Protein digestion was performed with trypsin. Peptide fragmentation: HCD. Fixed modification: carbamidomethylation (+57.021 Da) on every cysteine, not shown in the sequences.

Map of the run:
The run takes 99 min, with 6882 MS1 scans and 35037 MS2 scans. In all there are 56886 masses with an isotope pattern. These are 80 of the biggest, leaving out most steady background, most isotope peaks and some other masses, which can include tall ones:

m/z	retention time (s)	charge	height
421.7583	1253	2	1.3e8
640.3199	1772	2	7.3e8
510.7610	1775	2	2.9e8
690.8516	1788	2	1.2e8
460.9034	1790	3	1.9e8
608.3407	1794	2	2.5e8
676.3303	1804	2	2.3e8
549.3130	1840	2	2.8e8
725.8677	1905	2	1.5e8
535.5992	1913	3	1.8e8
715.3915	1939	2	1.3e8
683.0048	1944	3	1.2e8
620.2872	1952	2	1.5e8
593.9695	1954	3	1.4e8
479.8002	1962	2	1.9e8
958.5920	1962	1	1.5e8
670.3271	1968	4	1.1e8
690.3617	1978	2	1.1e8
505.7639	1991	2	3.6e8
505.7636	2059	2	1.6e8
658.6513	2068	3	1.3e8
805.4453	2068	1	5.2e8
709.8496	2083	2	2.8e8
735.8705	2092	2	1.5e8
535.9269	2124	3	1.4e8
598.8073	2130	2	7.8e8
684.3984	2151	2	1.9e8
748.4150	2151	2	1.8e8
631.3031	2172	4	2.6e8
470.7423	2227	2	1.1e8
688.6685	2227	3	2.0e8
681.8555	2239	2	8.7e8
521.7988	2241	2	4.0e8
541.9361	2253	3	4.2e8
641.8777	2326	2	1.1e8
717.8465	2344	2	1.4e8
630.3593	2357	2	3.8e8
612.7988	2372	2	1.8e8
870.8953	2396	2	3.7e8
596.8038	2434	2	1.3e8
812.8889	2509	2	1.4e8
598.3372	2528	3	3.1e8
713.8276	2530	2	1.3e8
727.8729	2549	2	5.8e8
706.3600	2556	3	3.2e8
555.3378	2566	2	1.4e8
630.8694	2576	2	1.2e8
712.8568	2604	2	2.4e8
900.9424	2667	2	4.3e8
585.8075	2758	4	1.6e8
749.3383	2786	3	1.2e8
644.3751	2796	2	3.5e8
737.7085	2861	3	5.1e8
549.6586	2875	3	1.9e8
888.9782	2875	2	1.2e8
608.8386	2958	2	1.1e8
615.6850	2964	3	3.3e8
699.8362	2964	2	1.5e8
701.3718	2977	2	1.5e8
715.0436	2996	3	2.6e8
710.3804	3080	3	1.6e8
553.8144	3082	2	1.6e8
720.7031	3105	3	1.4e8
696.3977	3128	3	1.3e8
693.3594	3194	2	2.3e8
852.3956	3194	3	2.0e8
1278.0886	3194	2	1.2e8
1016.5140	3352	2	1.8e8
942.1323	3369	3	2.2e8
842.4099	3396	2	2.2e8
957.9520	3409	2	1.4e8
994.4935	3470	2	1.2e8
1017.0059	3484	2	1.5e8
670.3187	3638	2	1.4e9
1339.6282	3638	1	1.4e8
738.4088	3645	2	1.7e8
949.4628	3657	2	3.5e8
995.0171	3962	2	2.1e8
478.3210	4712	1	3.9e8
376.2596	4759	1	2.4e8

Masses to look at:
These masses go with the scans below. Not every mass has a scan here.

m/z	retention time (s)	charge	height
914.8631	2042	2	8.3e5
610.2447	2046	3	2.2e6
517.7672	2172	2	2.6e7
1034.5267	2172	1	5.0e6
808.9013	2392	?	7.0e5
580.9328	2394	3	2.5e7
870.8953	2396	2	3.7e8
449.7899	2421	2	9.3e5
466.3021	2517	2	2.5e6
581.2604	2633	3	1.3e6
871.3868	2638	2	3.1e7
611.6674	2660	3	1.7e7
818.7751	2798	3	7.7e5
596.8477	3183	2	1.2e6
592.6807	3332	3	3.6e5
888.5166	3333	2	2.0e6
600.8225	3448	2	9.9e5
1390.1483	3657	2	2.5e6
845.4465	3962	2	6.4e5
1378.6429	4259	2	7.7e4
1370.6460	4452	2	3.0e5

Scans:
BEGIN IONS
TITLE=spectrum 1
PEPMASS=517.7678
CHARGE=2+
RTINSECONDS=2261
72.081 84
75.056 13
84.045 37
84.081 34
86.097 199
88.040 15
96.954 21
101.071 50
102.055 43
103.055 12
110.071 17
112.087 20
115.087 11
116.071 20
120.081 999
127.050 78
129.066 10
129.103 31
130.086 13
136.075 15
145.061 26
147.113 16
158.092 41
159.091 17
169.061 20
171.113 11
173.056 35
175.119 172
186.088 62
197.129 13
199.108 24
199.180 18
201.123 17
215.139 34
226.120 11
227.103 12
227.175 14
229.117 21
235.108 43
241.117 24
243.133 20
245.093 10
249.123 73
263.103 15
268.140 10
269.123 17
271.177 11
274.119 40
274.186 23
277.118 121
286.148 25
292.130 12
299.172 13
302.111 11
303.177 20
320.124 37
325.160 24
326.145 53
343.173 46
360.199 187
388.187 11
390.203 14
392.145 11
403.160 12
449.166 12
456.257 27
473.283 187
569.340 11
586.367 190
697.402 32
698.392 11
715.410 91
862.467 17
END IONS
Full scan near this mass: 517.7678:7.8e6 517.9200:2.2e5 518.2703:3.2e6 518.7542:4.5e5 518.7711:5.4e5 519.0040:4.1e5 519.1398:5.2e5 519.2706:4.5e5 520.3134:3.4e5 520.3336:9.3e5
Peak annotations: [(175.119, "y_1 +R"), (303.177, "y_2 +Q"), (360.199, "y_3 +G"), (473.283, "y_4 +L"), (586.367, "y_5 +L"), (715.410, "y_6 +E"), (173.056, "b_2 +GD"), (320.124, "b_3 +F"), (449.166, "b_4 +E"), (158.092, "y_1-NH3"), (286.148, "y_2-NH3"), (343.173, "y_3-NH3"), (456.257, "y_4-NH3"), (569.340, "y_5-NH3"), (697.402, "y_6-H2O"), (302.111, "b_3-H2O"), (145.061, "a_2"), (292.130, "a_3"), (171.113, "int(LG)"), (186.088, "int(GQ)"), (199.180, "int(LL-CO)"), (215.139, "int(EL-CO)"), (227.175, "int(LL)"), (235.108, "int(DF-CO)"), (243.133, "int(EL)"), (249.123, "int(FE-CO)"), (263.103, "int(DF)"), (277.118, "int(FE)"), (299.172, "int(LGQ)"), (390.203, "int(FEL)"), (392.145, "int(DFE)"), (84.045, "imm E-H2O"), (86.097, "imm L/I"), (88.040, "imm D"), (101.071, "imm Q"), (102.055, "imm E"), (112.087, "imm R-NH3"), (120.081, "imm F")]
Rank 1: GDFELLGQR (prob. 0.99)

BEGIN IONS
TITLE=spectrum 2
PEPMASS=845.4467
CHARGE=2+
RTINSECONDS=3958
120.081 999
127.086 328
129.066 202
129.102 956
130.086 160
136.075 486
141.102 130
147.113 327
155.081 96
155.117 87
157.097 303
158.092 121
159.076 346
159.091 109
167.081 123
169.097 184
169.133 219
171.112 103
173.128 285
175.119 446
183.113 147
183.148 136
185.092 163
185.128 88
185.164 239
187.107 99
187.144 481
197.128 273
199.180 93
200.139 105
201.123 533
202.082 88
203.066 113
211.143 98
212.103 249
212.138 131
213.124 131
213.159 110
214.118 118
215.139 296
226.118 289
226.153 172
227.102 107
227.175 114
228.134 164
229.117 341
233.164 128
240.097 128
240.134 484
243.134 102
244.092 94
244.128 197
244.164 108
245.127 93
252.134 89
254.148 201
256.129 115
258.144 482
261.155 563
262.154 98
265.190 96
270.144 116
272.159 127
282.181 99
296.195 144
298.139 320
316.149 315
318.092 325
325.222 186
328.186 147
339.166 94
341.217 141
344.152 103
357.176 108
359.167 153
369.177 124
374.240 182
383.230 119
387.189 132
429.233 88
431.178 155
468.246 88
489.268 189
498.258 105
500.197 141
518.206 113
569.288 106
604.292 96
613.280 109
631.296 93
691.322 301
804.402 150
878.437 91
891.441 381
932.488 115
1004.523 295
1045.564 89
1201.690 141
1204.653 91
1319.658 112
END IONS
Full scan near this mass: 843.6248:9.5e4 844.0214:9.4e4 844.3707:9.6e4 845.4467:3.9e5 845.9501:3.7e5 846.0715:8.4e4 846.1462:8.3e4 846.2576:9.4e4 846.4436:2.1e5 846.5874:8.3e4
Peak annotations: [(147.113, "y_1 +K"), (261.155, "y_2 +N"), (374.240, "y_3 +L"), (489.268, "y_4 +D"), (604.292, "y_5 +D"), (691.322, "y_6 +S"), (804.402, "y_7 +L"), (891.441, "y_8 +S"), (1004.523, "y_9 +L"), (1319.658, "y_12 +DSL"), (157.097, "b_2 +VG"), (258.144, "b_3 +T"), (130.086, "y_1-NH3"), (244.128, "y_2-NH3"), (240.134, "b_3-H2O"), (468.246, "b_5-H2O"), (129.102, "a_2"), (254.148, "int(GTL-H2O)"), (272.159, "int(GTL)"), (298.139, "int(LDS-H2O)"), (316.149, "int(LDS)"), (318.092, "int(SDD)"), (387.189, "int(GTLD)"), (429.233, "int(LDSL)"), (431.178, "int(LSDD)")]
Rank 1: VGTLDSLLSLSDDLNK (prob. 0.99)

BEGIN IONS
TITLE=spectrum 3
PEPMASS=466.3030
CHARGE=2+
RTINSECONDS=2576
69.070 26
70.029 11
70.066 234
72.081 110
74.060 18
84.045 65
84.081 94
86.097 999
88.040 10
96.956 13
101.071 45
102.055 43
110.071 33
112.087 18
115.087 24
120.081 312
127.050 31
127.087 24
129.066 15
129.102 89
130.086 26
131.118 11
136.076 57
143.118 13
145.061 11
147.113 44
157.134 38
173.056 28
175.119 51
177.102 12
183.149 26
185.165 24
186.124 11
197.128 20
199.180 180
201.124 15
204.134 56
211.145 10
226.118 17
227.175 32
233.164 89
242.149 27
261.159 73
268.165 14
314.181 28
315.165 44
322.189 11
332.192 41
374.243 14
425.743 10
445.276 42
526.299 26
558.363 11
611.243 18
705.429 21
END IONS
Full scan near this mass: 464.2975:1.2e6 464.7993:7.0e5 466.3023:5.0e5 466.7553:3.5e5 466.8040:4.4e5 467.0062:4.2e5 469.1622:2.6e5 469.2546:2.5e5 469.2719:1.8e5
Peak annotations: [(147.113, "y_1 +K"), (204.134, "y_2 +G"), (332.192, "y_3 +Q"), (445.276, "y_4 +I"), (558.363, "y_5 +I"), (705.429, "y_6 +F"), (227.175, "b_2 +LI"), (374.243, "b_3 +F"), (129.102, "y_1-H2O"), (130.086, "y_1-NH3"), (186.124, "y_2-H2O"), (314.181, "y_3-H2O"), (315.165, "y_3-NH3"), (199.180, "a_2"), (233.164, "int(IF-CO)"), (242.149, "int(IQ)"), (261.159, "int(IF)"), (84.045, "imm Q-NH3"), (84.081, "imm K-NH3"), (86.097, "imm L/I"), (101.071, "imm Q"), (120.081, "imm F")]
Rank 1: LIFIIQGK (prob. 0.95)

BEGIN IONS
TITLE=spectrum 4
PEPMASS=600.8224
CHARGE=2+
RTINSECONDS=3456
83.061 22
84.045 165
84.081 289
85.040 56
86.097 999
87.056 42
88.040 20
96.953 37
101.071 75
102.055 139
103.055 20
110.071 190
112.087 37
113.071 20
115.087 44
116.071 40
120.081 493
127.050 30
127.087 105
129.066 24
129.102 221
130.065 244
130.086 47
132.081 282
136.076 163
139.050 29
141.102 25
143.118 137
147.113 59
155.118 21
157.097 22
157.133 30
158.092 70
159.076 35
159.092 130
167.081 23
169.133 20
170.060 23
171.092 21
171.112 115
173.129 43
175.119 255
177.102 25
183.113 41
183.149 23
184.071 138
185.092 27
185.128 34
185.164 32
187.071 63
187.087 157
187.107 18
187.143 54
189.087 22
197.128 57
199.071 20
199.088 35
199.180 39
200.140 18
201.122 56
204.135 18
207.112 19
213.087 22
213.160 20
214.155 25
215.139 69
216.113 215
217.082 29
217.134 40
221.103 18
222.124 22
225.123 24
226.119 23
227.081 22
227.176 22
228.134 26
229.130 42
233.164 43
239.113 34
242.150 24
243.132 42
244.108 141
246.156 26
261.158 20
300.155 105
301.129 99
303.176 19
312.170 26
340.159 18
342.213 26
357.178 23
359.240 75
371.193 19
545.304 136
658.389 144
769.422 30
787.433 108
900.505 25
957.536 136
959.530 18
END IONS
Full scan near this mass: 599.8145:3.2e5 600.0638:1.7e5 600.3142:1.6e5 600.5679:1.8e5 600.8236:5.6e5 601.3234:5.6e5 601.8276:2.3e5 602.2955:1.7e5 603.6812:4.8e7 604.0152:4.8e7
Peak annotations: [(175.119, "y_1 +R"), (246.156, "y_2 +A"), (359.240, "y_3 +L"), (545.304, "y_5 +GE"), (658.389, "y_6 +L"), (787.433, "y_7 +E"), (900.505, "y_8 +L"), (957.536, "y_9 +G"), (244.108, "b_2 +GW"), (301.129, "b_3 +G"), (158.092, "y_1-NH3"), (229.130, "y_2-NH3"), (342.213, "y_3-NH3"), (769.422, "y_7-H2O"), (216.113, "a_2"), (300.155, "int(GLE)"), (371.193, "int(GELA)"), (84.045, "imm E-H2O"), (86.097, "imm L/I"), (102.055, "imm E"), (112.087, "imm R-NH3"), (159.092, "imm W")]
Rank 1: GWGLELGELAR (prob. 0.99)

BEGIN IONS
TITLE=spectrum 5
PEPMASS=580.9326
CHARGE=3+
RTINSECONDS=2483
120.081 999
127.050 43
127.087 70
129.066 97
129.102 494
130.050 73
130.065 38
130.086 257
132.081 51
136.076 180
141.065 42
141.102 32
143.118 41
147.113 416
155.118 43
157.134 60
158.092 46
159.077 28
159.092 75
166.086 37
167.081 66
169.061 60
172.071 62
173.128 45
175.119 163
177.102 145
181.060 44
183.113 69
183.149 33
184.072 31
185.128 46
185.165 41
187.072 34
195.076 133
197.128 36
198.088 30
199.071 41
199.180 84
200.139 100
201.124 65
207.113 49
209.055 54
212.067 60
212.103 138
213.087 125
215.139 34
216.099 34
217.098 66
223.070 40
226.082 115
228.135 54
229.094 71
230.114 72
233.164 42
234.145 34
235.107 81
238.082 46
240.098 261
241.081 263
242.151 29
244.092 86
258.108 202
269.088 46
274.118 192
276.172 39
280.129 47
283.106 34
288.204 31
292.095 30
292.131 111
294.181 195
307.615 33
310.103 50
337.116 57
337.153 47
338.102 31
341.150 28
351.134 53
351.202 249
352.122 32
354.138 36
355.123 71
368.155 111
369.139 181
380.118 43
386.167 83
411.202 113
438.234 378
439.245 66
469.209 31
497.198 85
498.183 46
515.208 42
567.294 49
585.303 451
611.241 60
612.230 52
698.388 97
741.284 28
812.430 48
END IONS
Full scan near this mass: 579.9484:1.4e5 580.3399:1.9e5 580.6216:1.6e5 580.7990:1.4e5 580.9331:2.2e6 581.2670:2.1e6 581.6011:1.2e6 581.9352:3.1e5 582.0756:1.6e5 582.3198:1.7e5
Peak annotations: [(147.113, "y_1 +K"), (294.181, "y_2 +F"), (351.202, "y_3 +G"), (438.234, "y_4 +S"), (585.303, "y_5 +F"), (698.388, "y_6 +I"), (812.430, "y_7 +N"), (258.108, "b_2 +QE"), (386.167, "b_3 +Q"), (515.208, "b_4 +E"), (129.102, "y_1-H2O"), (130.086, "y_1-NH3"), (276.172, "y_2-H2O"), (567.294, "y_5-H2O"), (240.098, "b_2-H2O"), (241.081, "b_2-NH3"), (368.155, "b_3-H2O"), (369.139, "b_3-NH3"), (497.198, "b_4-H2O"), (498.183, "b_4-NH3"), (611.241, "b_5-H2O"), (612.230, "b_5-NH3"), (230.114, "a_2"), (159.077, "int(EG-CO)"), (169.061, "int(EG-H2O)"), (172.071, "int(GN)"), (187.072, "int(EG)"), (200.139, "int(NI-CO)"), (207.113, "int(FS-CO)"), (216.099, "int(EN-CO)"), (217.098, "int(FS-H2O)"), (226.082, "int(EN-H2O)"), (228.135, "int(NI)"), (229.094, "int(NN)"), (235.107, "int(FS)"), (244.092, "int(EN)"), (274.118, "int(FSG-H2O)"), (292.131, "int(FSG)"), (120.081, "imm F")]
Rank 1: QEQENEGNNIFSGFK (prob. 0.99)

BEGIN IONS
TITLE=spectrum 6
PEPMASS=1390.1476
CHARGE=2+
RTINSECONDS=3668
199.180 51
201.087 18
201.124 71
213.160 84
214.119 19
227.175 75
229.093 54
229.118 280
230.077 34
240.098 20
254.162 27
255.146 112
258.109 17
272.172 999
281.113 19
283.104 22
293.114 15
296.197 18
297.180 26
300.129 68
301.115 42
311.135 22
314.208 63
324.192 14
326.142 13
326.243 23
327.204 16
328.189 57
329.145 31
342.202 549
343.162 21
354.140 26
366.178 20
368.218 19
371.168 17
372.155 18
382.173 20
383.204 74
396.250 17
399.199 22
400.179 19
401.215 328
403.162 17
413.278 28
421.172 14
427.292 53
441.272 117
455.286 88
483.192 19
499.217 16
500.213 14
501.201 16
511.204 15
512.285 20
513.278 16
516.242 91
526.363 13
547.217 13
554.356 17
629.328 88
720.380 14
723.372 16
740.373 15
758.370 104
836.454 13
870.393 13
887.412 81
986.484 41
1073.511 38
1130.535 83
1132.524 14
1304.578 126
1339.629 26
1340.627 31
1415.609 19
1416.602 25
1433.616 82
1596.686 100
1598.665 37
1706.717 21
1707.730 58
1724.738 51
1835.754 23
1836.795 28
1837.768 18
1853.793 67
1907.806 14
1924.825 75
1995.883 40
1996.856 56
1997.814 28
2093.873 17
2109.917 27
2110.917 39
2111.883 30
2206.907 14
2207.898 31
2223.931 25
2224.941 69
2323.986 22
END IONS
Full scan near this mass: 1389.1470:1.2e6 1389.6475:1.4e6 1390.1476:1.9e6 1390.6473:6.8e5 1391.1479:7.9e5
Peak annotations: no assignments
Rank 1: unknown

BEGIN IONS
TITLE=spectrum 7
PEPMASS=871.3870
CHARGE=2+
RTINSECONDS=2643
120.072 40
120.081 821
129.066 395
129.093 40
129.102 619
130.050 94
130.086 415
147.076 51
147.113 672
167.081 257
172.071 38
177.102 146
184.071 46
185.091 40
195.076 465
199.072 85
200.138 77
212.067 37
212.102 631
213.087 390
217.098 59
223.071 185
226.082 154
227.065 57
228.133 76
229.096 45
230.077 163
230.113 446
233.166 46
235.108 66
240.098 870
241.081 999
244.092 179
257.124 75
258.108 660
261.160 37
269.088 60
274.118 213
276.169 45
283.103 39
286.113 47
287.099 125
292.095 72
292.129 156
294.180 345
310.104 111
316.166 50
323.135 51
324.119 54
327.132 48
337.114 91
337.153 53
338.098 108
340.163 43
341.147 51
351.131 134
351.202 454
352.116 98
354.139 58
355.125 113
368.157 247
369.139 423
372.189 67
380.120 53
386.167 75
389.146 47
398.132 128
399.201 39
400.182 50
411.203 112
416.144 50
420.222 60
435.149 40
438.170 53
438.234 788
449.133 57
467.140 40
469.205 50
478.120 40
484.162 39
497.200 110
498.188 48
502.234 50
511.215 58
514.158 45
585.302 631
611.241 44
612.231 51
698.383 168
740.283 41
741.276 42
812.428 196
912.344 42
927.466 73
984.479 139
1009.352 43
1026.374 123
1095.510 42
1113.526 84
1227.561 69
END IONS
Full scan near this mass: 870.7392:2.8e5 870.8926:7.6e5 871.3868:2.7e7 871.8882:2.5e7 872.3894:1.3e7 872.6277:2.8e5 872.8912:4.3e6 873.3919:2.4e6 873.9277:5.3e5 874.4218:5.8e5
Against scan 5, this peptide measures about 0.98 Da heavier. Shared peaks include that scan's b_3, y_1, y_2, y_3, y_4, y_5, y_6 and y_7.
Peak annotations: [(147.113, "y_1 +K"), (294.180, "y_2 +F"), (351.202, "y_3 +G"), (438.234, "y_4 +S"), (585.302, "y_5 +F"), (698.383, "y_6 +I"), (812.428, "y_7 +N"), (984.479, "y_9 +GN[+0.9840]"), (1113.526, "y_10 +E"), (1227.561, "y_11 +N"), (258.108, "b_2 +QE"), (386.167, "b_3 +Q"), (129.102, "y_1-H2O"), (130.086, "y_1-NH3"), (276.169, "y_2-H2O"), (420.222, "y_4-H2O"), (1095.510, "y_10-H2O"), (240.098, "b_2-H2O"), (241.081, "b_2-NH3"), (368.157, "b_3-H2O"), (369.139, "b_3-NH3"), (497.200, "b_4-H2O"), (611.241, "b_5-H2O"), (612.231, "b_5-NH3"), (740.283, "b_6-H2O"), (1026.374, "b_9-H2O"), (230.113, "a_2"), (200.138, "int(NI-CO)"), (217.098, "int(FS-H2O)"), (226.082, "int(EN-H2O)"), (228.133, "int(NI)"), (230.077, "int(N[+0.9840]N)"), (233.166, "int(IF-CO)"), (235.108, "int(FS)"), (244.092, "int(EN)"), (261.160, "int(IF)"), (274.118, "int(FSG-H2O)"), (287.099, "int(GN[+0.9840]N)"), (292.129, "int(FSG)"), (400.182, "int(GN[+0.9840]NI)"), (120.081, "imm F")]
Rank 1: QEQENEGN[+0.9840]NIFSGFK (prob. 0.95)

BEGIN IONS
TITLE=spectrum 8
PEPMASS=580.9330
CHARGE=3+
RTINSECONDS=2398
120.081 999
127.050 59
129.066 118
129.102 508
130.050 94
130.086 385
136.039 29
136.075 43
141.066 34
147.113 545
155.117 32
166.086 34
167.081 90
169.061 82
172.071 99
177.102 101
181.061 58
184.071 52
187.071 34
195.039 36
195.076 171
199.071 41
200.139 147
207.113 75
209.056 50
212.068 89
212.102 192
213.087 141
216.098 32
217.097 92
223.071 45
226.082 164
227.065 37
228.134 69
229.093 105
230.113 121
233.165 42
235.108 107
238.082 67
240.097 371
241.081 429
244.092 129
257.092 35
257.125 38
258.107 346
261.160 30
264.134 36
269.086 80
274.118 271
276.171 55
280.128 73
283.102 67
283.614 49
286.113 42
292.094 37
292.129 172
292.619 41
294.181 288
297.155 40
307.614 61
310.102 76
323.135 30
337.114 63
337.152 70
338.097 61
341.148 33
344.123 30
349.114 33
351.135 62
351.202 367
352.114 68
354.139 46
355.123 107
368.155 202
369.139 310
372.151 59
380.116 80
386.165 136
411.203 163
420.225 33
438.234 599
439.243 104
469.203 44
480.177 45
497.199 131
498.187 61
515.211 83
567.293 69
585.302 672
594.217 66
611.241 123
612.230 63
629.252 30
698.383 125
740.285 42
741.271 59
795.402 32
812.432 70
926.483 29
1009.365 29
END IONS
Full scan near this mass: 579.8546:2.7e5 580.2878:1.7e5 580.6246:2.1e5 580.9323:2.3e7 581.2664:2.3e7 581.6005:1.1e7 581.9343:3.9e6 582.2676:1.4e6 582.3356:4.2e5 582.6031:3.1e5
The same precursor as scan 5. The peaks in common include scan 5's b_4, y_1, y_2, y_3, y_4, y_5, y_6 and y_7.
Peak annotations: [(147.113, "y_1 +K"), (294.181, "y_2 +F"), (351.202, "y_3 +G"), (438.234, "y_4 +S"), (585.302, "y_5 +F"), (698.383, "y_6 +I"), (812.432, "y_7 +N"), (926.483, "y_8 +N"), (258.107, "b_2 +QE"), (386.165, "b_3 +Q"), (515.211, "b_4 +E"), (629.252, "b_5 +N"), (129.102, "y_1-H2O"), (130.086, "y_1-NH3"), (276.171, "y_2-H2O"), (420.225, "y_4-H2O"), (567.293, "y_5-H2O"), (795.402, "y_7-NH3"), (240.097, "b_2-H2O"), (241.081, "b_2-NH3"), (368.155, "b_3-H2O"), (369.139, "b_3-NH3"), (497.199, "b_4-H2O"), (498.187, "b_4-NH3"), (611.241, "b_5-H2O"), (612.230, "b_5-NH3"), (740.285, "b_6-H2O"), (741.271, "b_6-NH3"), (230.113, "a_2"), (169.061, "int(EG-H2O)"), (172.071, "int(GN)"), (187.071, "int(EG)"), (200.139, "int(NI-CO)"), (207.113, "int(FS-CO)"), (216.098, "int(EN-CO)"), (217.097, "int(FS-H2O)"), (226.082, "int(EN-H2O)"), (228.134, "int(NI)"), (229.093, "int(NN)"), (233.165, "int(IF-CO)"), (235.108, "int(FS)"), (244.092, "int(EN)"), (261.160, "int(IF)"), (274.118, "int(FSG-H2O)"), (286.113, "int(GNN)"), (292.129, "int(FSG)"), (354.139, "int(QEN-H2O)"), (372.151, "int(QEN)"), (120.081, "imm F")]
Rank 1: QEQENEGNNIFSGFK (prob. 0.99)

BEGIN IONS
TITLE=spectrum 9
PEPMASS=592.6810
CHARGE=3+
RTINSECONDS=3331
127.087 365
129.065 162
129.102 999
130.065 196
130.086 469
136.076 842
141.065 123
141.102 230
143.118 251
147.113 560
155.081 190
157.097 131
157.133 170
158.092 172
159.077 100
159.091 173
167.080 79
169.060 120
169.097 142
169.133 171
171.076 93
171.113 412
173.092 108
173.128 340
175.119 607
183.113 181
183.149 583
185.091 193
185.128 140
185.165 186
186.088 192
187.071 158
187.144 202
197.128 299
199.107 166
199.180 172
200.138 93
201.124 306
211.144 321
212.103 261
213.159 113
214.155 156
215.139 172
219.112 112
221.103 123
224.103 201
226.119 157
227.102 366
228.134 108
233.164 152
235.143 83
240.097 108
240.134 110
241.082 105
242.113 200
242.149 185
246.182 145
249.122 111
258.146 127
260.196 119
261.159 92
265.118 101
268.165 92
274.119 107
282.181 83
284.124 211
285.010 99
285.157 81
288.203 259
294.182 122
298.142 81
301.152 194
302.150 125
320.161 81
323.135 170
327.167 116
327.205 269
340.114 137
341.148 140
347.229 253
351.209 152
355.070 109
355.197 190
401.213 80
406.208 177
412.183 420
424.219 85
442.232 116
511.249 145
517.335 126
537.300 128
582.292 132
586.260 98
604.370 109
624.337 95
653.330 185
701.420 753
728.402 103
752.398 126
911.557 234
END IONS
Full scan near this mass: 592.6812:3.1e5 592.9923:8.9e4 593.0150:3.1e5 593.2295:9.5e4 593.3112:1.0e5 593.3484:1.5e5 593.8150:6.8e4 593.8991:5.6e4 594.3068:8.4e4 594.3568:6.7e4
Peak annotations: [(147.113, "y_1 +K"), (260.196, "y_2 +L"), (347.229, "y_3 +S"), (517.335, "y_5 +GI"), (604.370, "y_6 +S"), (701.420, "y_7 +P"), (351.209, "y_7^2"), (911.557, "y_9 +PI"), (171.113, "b_2 +VA"), (242.149, "b_3 +A"), (653.330, "b_7"), (752.398, "b_8 +V"), (129.102, "y_1-H2O"), (130.086, "y_1-NH3"), (143.118, "a_2"), (214.155, "a_3"), (224.103, "int(PSG-H2O)"), (240.134, "int(AAP)"), (242.113, "int(PSG)"), (258.146, "int(SGI)"), (284.124, "int(PEG)"), (285.157, "int(GQV)"), (298.142, "int(APE)"), (355.197, "int(IPSG)"), (412.183, "int(PEGQ)"), (442.232, "int(PSGIS)"), (511.249, "int(PEGQV)"), (624.337, "int(PEGQVL)")]
Rank 1: VAAPEGQVLPIPSGISLK (prob. 0.99)

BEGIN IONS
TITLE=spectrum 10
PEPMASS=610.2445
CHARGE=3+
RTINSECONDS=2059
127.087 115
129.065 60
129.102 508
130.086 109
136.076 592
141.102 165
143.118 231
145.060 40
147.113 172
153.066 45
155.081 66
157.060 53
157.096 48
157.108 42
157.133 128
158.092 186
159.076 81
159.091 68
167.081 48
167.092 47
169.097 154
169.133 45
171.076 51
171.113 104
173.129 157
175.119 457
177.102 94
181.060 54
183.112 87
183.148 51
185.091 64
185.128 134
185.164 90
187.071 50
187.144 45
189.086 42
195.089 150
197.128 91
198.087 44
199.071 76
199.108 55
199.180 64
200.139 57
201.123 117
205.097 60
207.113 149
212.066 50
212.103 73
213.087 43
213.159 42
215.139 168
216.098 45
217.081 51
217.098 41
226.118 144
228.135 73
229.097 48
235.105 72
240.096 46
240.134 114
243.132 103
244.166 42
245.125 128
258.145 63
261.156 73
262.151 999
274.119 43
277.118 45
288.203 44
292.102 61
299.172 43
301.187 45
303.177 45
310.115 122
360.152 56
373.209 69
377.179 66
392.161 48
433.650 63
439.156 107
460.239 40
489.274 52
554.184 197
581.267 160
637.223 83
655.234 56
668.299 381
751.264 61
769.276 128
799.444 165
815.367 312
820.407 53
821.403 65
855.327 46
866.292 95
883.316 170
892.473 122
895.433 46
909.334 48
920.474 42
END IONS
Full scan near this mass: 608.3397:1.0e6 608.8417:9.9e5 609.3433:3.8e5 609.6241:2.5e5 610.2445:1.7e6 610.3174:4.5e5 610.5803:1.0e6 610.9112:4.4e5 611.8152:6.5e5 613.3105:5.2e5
Peak annotations: [(175.119, "y_1 +R"), (262.151, "y_2 +S"), (377.179, "y_3 +D"), (581.267, "y_5 +GF"), (668.299, "y_6 +S"), (815.367, "y_7 +F"), (195.089, "b_2 +HG"), (310.115, "b_3 +D"), (439.156, "b_4 +E"), (554.184, "b_5 +D"), (655.234, "b_6 +T"), (769.276, "b_7 +N"), (883.316, "b_8 +N"), (157.108, "y_1-H2O"), (158.092, "y_1-NH3"), (245.125, "y_2-NH3"), (360.152, "y_3-NH3"), (292.102, "b_3-H2O"), (637.223, "b_6-H2O"), (751.264, "b_7-H2O"), (866.292, "b_8-NH3"), (433.650, "b_8-NH3^2"), (167.092, "a_2"), (855.327, "a_8")]
Rank 1: HGDEDTNNMFSGFDSR (prob. 0.99)

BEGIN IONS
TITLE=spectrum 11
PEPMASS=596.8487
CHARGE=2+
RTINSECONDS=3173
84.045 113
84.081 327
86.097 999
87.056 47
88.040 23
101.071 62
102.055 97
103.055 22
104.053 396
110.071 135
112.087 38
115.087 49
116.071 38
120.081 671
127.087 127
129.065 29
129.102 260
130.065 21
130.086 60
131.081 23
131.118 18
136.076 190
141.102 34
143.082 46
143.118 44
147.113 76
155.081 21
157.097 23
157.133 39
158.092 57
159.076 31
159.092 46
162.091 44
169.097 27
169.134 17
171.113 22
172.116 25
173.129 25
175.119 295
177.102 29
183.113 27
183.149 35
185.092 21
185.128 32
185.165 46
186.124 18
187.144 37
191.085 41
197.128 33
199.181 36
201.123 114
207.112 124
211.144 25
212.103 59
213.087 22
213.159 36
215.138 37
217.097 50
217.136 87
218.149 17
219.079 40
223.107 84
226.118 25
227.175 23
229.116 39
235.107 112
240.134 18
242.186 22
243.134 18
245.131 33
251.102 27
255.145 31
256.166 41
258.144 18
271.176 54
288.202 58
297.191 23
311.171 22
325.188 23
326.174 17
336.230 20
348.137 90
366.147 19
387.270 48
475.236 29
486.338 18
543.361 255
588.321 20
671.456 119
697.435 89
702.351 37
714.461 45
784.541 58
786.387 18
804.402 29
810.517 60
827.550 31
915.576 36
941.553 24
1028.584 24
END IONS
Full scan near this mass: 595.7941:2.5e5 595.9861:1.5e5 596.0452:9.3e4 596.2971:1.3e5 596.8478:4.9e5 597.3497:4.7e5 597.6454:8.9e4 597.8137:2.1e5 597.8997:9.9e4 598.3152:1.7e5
Peak annotations: [(175.119, "y_1 +R"), (288.202, "y_2 +L"), (387.270, "y_3 +V"), (486.338, "y_4 +V"), (543.361, "y_5 +G"), (714.461, "y_6 +K[+43.0058]"), (827.550, "y_7 +L"), (235.107, "b_2 +FS"), (366.147, "b_3 +M"), (158.092, "y_1-NH3"), (271.176, "y_2-NH3"), (697.435, "y_6-NH3"), (810.517, "y_7-NH3"), (941.553, "y_8-NH3"), (1028.584, "y_9-NH3"), (217.097, "b_2-H2O"), (348.137, "b_3-H2O"), (207.112, "a_2"), (129.102, "int(GV-CO)"), (157.097, "int(GV)"), (185.165, "int(VL-CO)"), (191.085, "int(SM-CO)"), (213.159, "int(VL)"), (217.136, "int(ML-CO)"), (219.079, "int(SM)"), (245.131, "int(ML)"), (256.166, "int(GVV)"), (86.097, "imm L/I"), (104.053, "imm M"), (112.087, "imm R-NH3"), (120.081, "imm F")]
Rank 1: FSMLK[+43.0058]GVVLR (prob. 0.90)

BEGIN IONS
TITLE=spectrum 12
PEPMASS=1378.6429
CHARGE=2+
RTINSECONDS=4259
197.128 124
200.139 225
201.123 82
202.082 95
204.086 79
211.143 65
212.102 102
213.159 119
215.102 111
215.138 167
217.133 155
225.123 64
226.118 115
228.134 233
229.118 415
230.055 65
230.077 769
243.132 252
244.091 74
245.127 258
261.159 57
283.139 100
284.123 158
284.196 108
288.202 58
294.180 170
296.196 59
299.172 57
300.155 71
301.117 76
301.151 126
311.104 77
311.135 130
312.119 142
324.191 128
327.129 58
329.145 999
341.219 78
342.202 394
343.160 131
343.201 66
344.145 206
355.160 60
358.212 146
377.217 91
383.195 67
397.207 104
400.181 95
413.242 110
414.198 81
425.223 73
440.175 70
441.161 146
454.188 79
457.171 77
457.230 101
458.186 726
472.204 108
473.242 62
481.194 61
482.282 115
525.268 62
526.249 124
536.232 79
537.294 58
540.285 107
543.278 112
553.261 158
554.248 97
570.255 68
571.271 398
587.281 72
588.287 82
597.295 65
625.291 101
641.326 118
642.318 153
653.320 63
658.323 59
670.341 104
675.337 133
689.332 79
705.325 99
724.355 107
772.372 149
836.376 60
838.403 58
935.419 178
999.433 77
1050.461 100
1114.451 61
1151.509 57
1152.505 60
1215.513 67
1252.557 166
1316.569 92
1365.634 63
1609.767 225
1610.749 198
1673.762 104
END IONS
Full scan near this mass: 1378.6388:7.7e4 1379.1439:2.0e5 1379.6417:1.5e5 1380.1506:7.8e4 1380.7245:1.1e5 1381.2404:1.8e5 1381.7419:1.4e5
Peak annotations: [(294.180, "y_2 +FK"), (425.223, "y_3 +M"), (588.287, "y_4 +Y"), (689.332, "y_5 +T"), (836.376, "y_6 +M[+15.9949]"), (999.433, "y_7 +Y"), (1114.451, "y_8 +D"), (1215.513, "y_9 +T"), (1316.569, "y_10 +T"), (1673.762, "y_13 +PFI"), (230.077, "b_2 +ND"), (329.145, "b_3 +V"), (458.186, "b_4 +E"), (571.271, "b_5 +L"), (670.341, "b_6 +V"), (772.372, "y_6-CH4SO"), (1050.461, "y_8-CH4SO"), (1151.509, "y_9-CH4SO"), (1252.557, "y_10-CH4SO"), (1365.634, "y_11-CH4SO"), (1609.767, "y_13-CH4SO"), (311.135, "b_3-H2O"), (312.119, "b_3-NH3"), (440.175, "b_4-H2O"), (441.161, "b_4-NH3"), (553.261, "b_5-H2O"), (554.248, "b_5-NH3"), (653.320, "b_6-NH3"), (724.355, "b_7-NH3"), (202.082, "a_2"), (301.151, "a_3"), (543.278, "a_5"), (284.196, "int(LVA)"), (299.172, "int(AIN)"), (324.191, "int(VEL-H2O)"), (327.129, "int(NDP)"), (342.202, "int(VEL)"), (343.160, "int(IND)"), (344.145, "int(DVE)"), (358.212, "int(PFI)"), (413.242, "int(ELVA)"), (414.198, "int(AIND)"), (457.230, "int(DVEL)"), (473.242, "int(DPFI)"), (481.194, "int(TTDY)"), (675.337, "int(PFITTD)"), (1152.505, "y_9-CH4SO 13C")]
Rank 1: NDVELVAINDPFITTDYM[+15.9949]TYMFK (prob. 0.99)

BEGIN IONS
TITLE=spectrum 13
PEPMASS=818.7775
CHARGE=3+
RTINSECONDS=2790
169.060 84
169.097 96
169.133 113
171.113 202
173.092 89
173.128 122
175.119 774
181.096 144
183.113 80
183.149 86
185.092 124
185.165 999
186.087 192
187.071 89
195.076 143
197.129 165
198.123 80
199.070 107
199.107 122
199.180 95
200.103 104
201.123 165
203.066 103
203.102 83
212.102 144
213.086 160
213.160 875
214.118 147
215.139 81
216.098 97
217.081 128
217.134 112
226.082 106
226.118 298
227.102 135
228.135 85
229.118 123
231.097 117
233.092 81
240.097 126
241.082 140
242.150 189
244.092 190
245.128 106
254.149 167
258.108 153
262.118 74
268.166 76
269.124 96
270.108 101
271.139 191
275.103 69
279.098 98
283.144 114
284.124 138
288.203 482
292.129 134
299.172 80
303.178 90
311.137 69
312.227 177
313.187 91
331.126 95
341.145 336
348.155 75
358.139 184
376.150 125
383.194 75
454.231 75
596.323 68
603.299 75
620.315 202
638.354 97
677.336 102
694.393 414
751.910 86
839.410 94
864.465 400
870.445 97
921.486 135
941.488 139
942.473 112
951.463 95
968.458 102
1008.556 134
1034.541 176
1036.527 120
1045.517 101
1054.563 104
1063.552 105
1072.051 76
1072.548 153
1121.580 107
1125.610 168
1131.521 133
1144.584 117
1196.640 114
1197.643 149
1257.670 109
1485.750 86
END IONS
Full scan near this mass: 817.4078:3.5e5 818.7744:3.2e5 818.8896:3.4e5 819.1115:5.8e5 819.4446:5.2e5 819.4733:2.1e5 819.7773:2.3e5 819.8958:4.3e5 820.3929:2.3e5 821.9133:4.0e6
Peak annotations: [(175.119, "y_1 +R"), (303.178, "y_2 +Q"), (620.315, "y_5 +PYG"), (694.393, "y_12^2"), (751.910, "y_13^2 +D"), (864.465, "y_15^2 +PQ"), (921.486, "y_16^2 +N"), (1036.527, "y_18^2 +TE"), (1072.051, "y_19^2 +A"), (1121.580, "y_20^2 +V"), (213.160, "b_2 +VI"), (312.227, "b_3 +V"), (1045.517, "y_9-NH3"), (1144.584, "y_10-NH3"), (1257.670, "y_11-NH3"), (185.165, "a_2"), (341.145, "int(ENP)"), (454.231, "int(PQDI)"), (1072.548, "y_19^2 13C")]
Rank 1: VIVATENPQDIIVQSARPYGQR (prob. 0.90)

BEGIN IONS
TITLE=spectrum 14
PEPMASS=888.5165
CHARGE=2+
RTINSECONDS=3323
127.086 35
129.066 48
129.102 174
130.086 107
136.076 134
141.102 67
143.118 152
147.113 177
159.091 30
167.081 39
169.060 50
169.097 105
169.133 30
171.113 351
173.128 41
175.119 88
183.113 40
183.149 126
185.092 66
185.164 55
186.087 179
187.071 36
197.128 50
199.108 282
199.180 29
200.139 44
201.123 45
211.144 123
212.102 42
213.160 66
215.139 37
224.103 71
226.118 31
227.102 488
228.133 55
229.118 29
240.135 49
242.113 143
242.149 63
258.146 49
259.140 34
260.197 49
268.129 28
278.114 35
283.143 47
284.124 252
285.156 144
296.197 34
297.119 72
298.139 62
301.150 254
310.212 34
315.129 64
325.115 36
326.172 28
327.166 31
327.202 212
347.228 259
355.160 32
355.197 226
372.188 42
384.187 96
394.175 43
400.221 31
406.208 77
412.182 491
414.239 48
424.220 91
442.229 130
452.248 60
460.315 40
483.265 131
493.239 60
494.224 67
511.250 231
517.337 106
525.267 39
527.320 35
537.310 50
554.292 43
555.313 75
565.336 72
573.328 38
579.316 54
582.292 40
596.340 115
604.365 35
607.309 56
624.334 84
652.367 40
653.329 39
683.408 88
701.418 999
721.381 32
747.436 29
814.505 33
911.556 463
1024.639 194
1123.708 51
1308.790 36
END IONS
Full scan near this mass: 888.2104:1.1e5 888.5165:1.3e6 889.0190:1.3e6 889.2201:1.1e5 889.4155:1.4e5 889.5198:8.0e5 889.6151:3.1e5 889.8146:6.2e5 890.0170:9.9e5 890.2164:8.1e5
Same neutral mass as scan 9, at another charge and at about the same time. The peaks in common include that scan's b_7, y_1, y_2, y_3, y_5, y_6, y_7 and y_9.
Peak annotations: [(147.113, "y_1 +K"), (260.197, "y_2 +L"), (347.228, "y_3 +S"), (460.315, "y_4 +I"), (517.337, "y_5 +G"), (604.365, "y_6 +S"), (701.418, "y_7 +P"), (814.505, "y_8 +I"), (911.556, "y_9 +P"), (1024.639, "y_10 +L"), (1123.708, "y_11 +V"), (1308.790, "y_13 +GQ"), (171.113, "b_2 +VA"), (242.149, "b_3 +A"), (525.267, "b_6 +PEG"), (653.329, "b_7 +Q"), (129.102, "y_1-H2O"), (130.086, "y_1-NH3"), (683.408, "y_7-H2O"), (143.118, "a_2"), (224.103, "int(PSG-H2O)"), (240.135, "int(AAP)"), (242.113, "int(PSG)"), (258.146, "int(SGI)"), (284.124, "int(PEG)"), (285.156, "int(GQV)"), (297.119, "int(EGQ-H2O)"), (298.139, "int(APE)"), (310.212, "int(VLP)"), (315.129, "int(EGQ)"), (355.160, "int(APEG)"), (355.197, "int(IPSG)"), (412.182, "int(PEGQ)"), (442.229, "int(PSGIS)"), (452.248, "int(PIPSG)"), (511.250, "int(PEGQV)"), (555.313, "int(PSGISL)"), (565.336, "int(PIPSGI)"), (624.334, "int(PEGQVL)")]
Rank 1: VAAPEGQVLPIPSGISLK (prob. 0.99)

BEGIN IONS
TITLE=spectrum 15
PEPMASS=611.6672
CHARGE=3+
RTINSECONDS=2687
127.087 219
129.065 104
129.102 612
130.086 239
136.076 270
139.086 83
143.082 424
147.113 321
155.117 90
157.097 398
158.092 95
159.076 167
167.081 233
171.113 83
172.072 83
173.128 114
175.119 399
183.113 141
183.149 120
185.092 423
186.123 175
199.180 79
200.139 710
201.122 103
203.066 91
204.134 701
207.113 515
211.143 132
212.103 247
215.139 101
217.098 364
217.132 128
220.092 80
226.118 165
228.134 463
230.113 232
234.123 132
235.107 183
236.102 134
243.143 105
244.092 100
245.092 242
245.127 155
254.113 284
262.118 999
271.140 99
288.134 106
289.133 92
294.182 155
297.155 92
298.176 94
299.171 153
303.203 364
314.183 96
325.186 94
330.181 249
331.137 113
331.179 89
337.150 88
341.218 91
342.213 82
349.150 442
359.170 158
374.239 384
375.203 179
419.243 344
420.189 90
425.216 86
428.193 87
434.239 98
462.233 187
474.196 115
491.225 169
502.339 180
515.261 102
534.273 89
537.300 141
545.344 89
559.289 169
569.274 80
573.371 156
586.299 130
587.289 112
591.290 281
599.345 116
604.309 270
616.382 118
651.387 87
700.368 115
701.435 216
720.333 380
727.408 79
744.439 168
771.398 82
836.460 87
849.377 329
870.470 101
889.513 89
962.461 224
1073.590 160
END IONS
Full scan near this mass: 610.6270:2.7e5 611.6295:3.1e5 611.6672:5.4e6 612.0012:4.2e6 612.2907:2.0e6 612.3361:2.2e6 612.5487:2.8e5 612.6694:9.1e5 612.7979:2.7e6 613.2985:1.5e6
Peak annotations: no assignments
Rank 1: unidentified

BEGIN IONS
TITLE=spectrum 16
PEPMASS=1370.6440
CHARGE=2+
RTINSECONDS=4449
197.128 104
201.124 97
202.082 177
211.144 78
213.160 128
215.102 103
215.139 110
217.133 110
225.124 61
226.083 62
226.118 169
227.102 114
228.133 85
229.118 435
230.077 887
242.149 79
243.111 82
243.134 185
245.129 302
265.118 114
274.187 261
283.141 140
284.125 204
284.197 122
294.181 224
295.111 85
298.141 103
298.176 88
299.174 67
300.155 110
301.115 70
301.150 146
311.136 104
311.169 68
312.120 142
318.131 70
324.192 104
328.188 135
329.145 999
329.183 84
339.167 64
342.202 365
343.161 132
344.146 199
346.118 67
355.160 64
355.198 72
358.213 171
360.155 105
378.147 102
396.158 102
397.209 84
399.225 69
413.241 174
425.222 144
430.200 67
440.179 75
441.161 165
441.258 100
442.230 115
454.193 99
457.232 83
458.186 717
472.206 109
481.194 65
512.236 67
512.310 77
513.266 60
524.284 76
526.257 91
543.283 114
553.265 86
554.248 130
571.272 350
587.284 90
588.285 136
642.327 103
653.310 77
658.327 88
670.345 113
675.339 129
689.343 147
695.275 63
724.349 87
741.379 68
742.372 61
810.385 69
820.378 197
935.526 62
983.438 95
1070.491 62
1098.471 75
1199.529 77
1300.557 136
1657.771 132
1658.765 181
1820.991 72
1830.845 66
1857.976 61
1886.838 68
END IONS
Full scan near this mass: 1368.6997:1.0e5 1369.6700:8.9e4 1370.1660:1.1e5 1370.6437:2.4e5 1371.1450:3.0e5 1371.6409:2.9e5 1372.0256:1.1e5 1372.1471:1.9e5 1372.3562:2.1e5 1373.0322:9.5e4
Against scan 12, the neutral mass is about 16.00 Da lighter. Shared peaks include scan 12's b_3, b_4, b_5, b_6, y_2, y_3, y_4 and y_5. Shifted by that mass: that scan's y_6 to 820.378, y_7 to 983.438, y_8 to 1098.471, y_9 to 1199.529, y_10 to 1300.557.
Peak annotations: [(294.181, "y_2 +FK"), (425.222, "y_3 +M"), (588.285, "y_4 +Y"), (689.343, "y_5 +T"), (820.378, "y_6 +M"), (983.438, "y_7 +Y"), (1098.471, "y_8 +D"), (1199.529, "y_9 +T"), (1300.557, "y_10 +T"), (1657.771, "y_13 +PFI"), (1886.838, "y_15 +ND"), (230.077, "b_2 +ND"), (329.145, "b_3 +V"), (458.186, "b_4 +E"), (571.272, "b_5 +L"), (670.345, "b_6 +V"), (741.379, "b_7 +A"), (311.136, "b_3-H2O"), (312.120, "b_3-NH3"), (440.179, "b_4-H2O"), (441.161, "b_4-NH3"), (553.265, "b_5-H2O"), (554.248, "b_5-NH3"), (653.310, "b_6-NH3"), (724.349, "b_7-NH3"), (202.082, "a_2"), (301.150, "a_3"), (197.128, "int(IT-H2O)"), (201.124, "int(VE-CO)"), (213.160, "int(LV)"), (215.102, "int(DV)"), (215.139, "int(IT)"), (217.133, "int(PF-CO)"), (225.124, "int(EL-H2O)"), (228.133, "int(IN)"), (229.118, "int(VE)"), (243.134, "int(EL)"), (245.129, "int(PF)"), (265.118, "int(TY)"), (284.197, "int(LVA)"), (295.111, "int(YM)"), (299.174, "int(AIN)"), (318.131, "int(TTD)"), (324.192, "int(VEL-H2O)"), (342.202, "int(VEL)"), (343.161, "int(IND)"), (344.146, "int(DVE)"), (358.213, "int(PFI)"), (360.155, "int(DPF)"), (378.147, "int(YMT-H2O)"), (396.158, "int(YMT)"), (413.241, "int(ELVA)"), (457.232, "int(DVEL)"), (481.194, "int(TTDY)"), (675.339, "int(PFITTD)"), (1658.765, "y_13 13C")]
Rank 1: NDVELVAINDPFITTDYMTYMFK (prob. 0.99)

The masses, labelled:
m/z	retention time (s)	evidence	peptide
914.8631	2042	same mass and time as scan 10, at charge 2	HGDEDTNNMFSGFDSR
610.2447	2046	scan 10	HGDEDTNNMFSGFDSR
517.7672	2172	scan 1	GDFELLGQR
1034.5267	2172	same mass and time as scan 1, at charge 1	GDFELLGQR
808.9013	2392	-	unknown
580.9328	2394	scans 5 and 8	QEQENEGNNIFSGFK
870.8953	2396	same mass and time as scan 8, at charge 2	QEQENEGNNIFSGFK
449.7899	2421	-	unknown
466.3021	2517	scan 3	LIFIIQGK
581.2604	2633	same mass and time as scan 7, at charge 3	QEQENEGN[+0.9840]NIFSGFK
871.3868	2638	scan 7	QEQENEGN[+0.9840]NIFSGFK
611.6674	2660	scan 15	unknown
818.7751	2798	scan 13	VIVATENPQDIIVQSARPYGQR
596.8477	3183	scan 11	FSMLK[+43.0058]GVVLR
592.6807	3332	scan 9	VAAPEGQVLPIPSGISLK
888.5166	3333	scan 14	VAAPEGQVLPIPSGISLK
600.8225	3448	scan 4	GWGLELGELAR
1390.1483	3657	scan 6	unknown
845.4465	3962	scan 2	VGTLDSLLSLSDDLNK
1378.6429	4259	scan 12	NDVELVAINDPFITTDYM[+15.9949]TYMFK
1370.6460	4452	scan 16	NDVELVAINDPFITTDYMTYMFK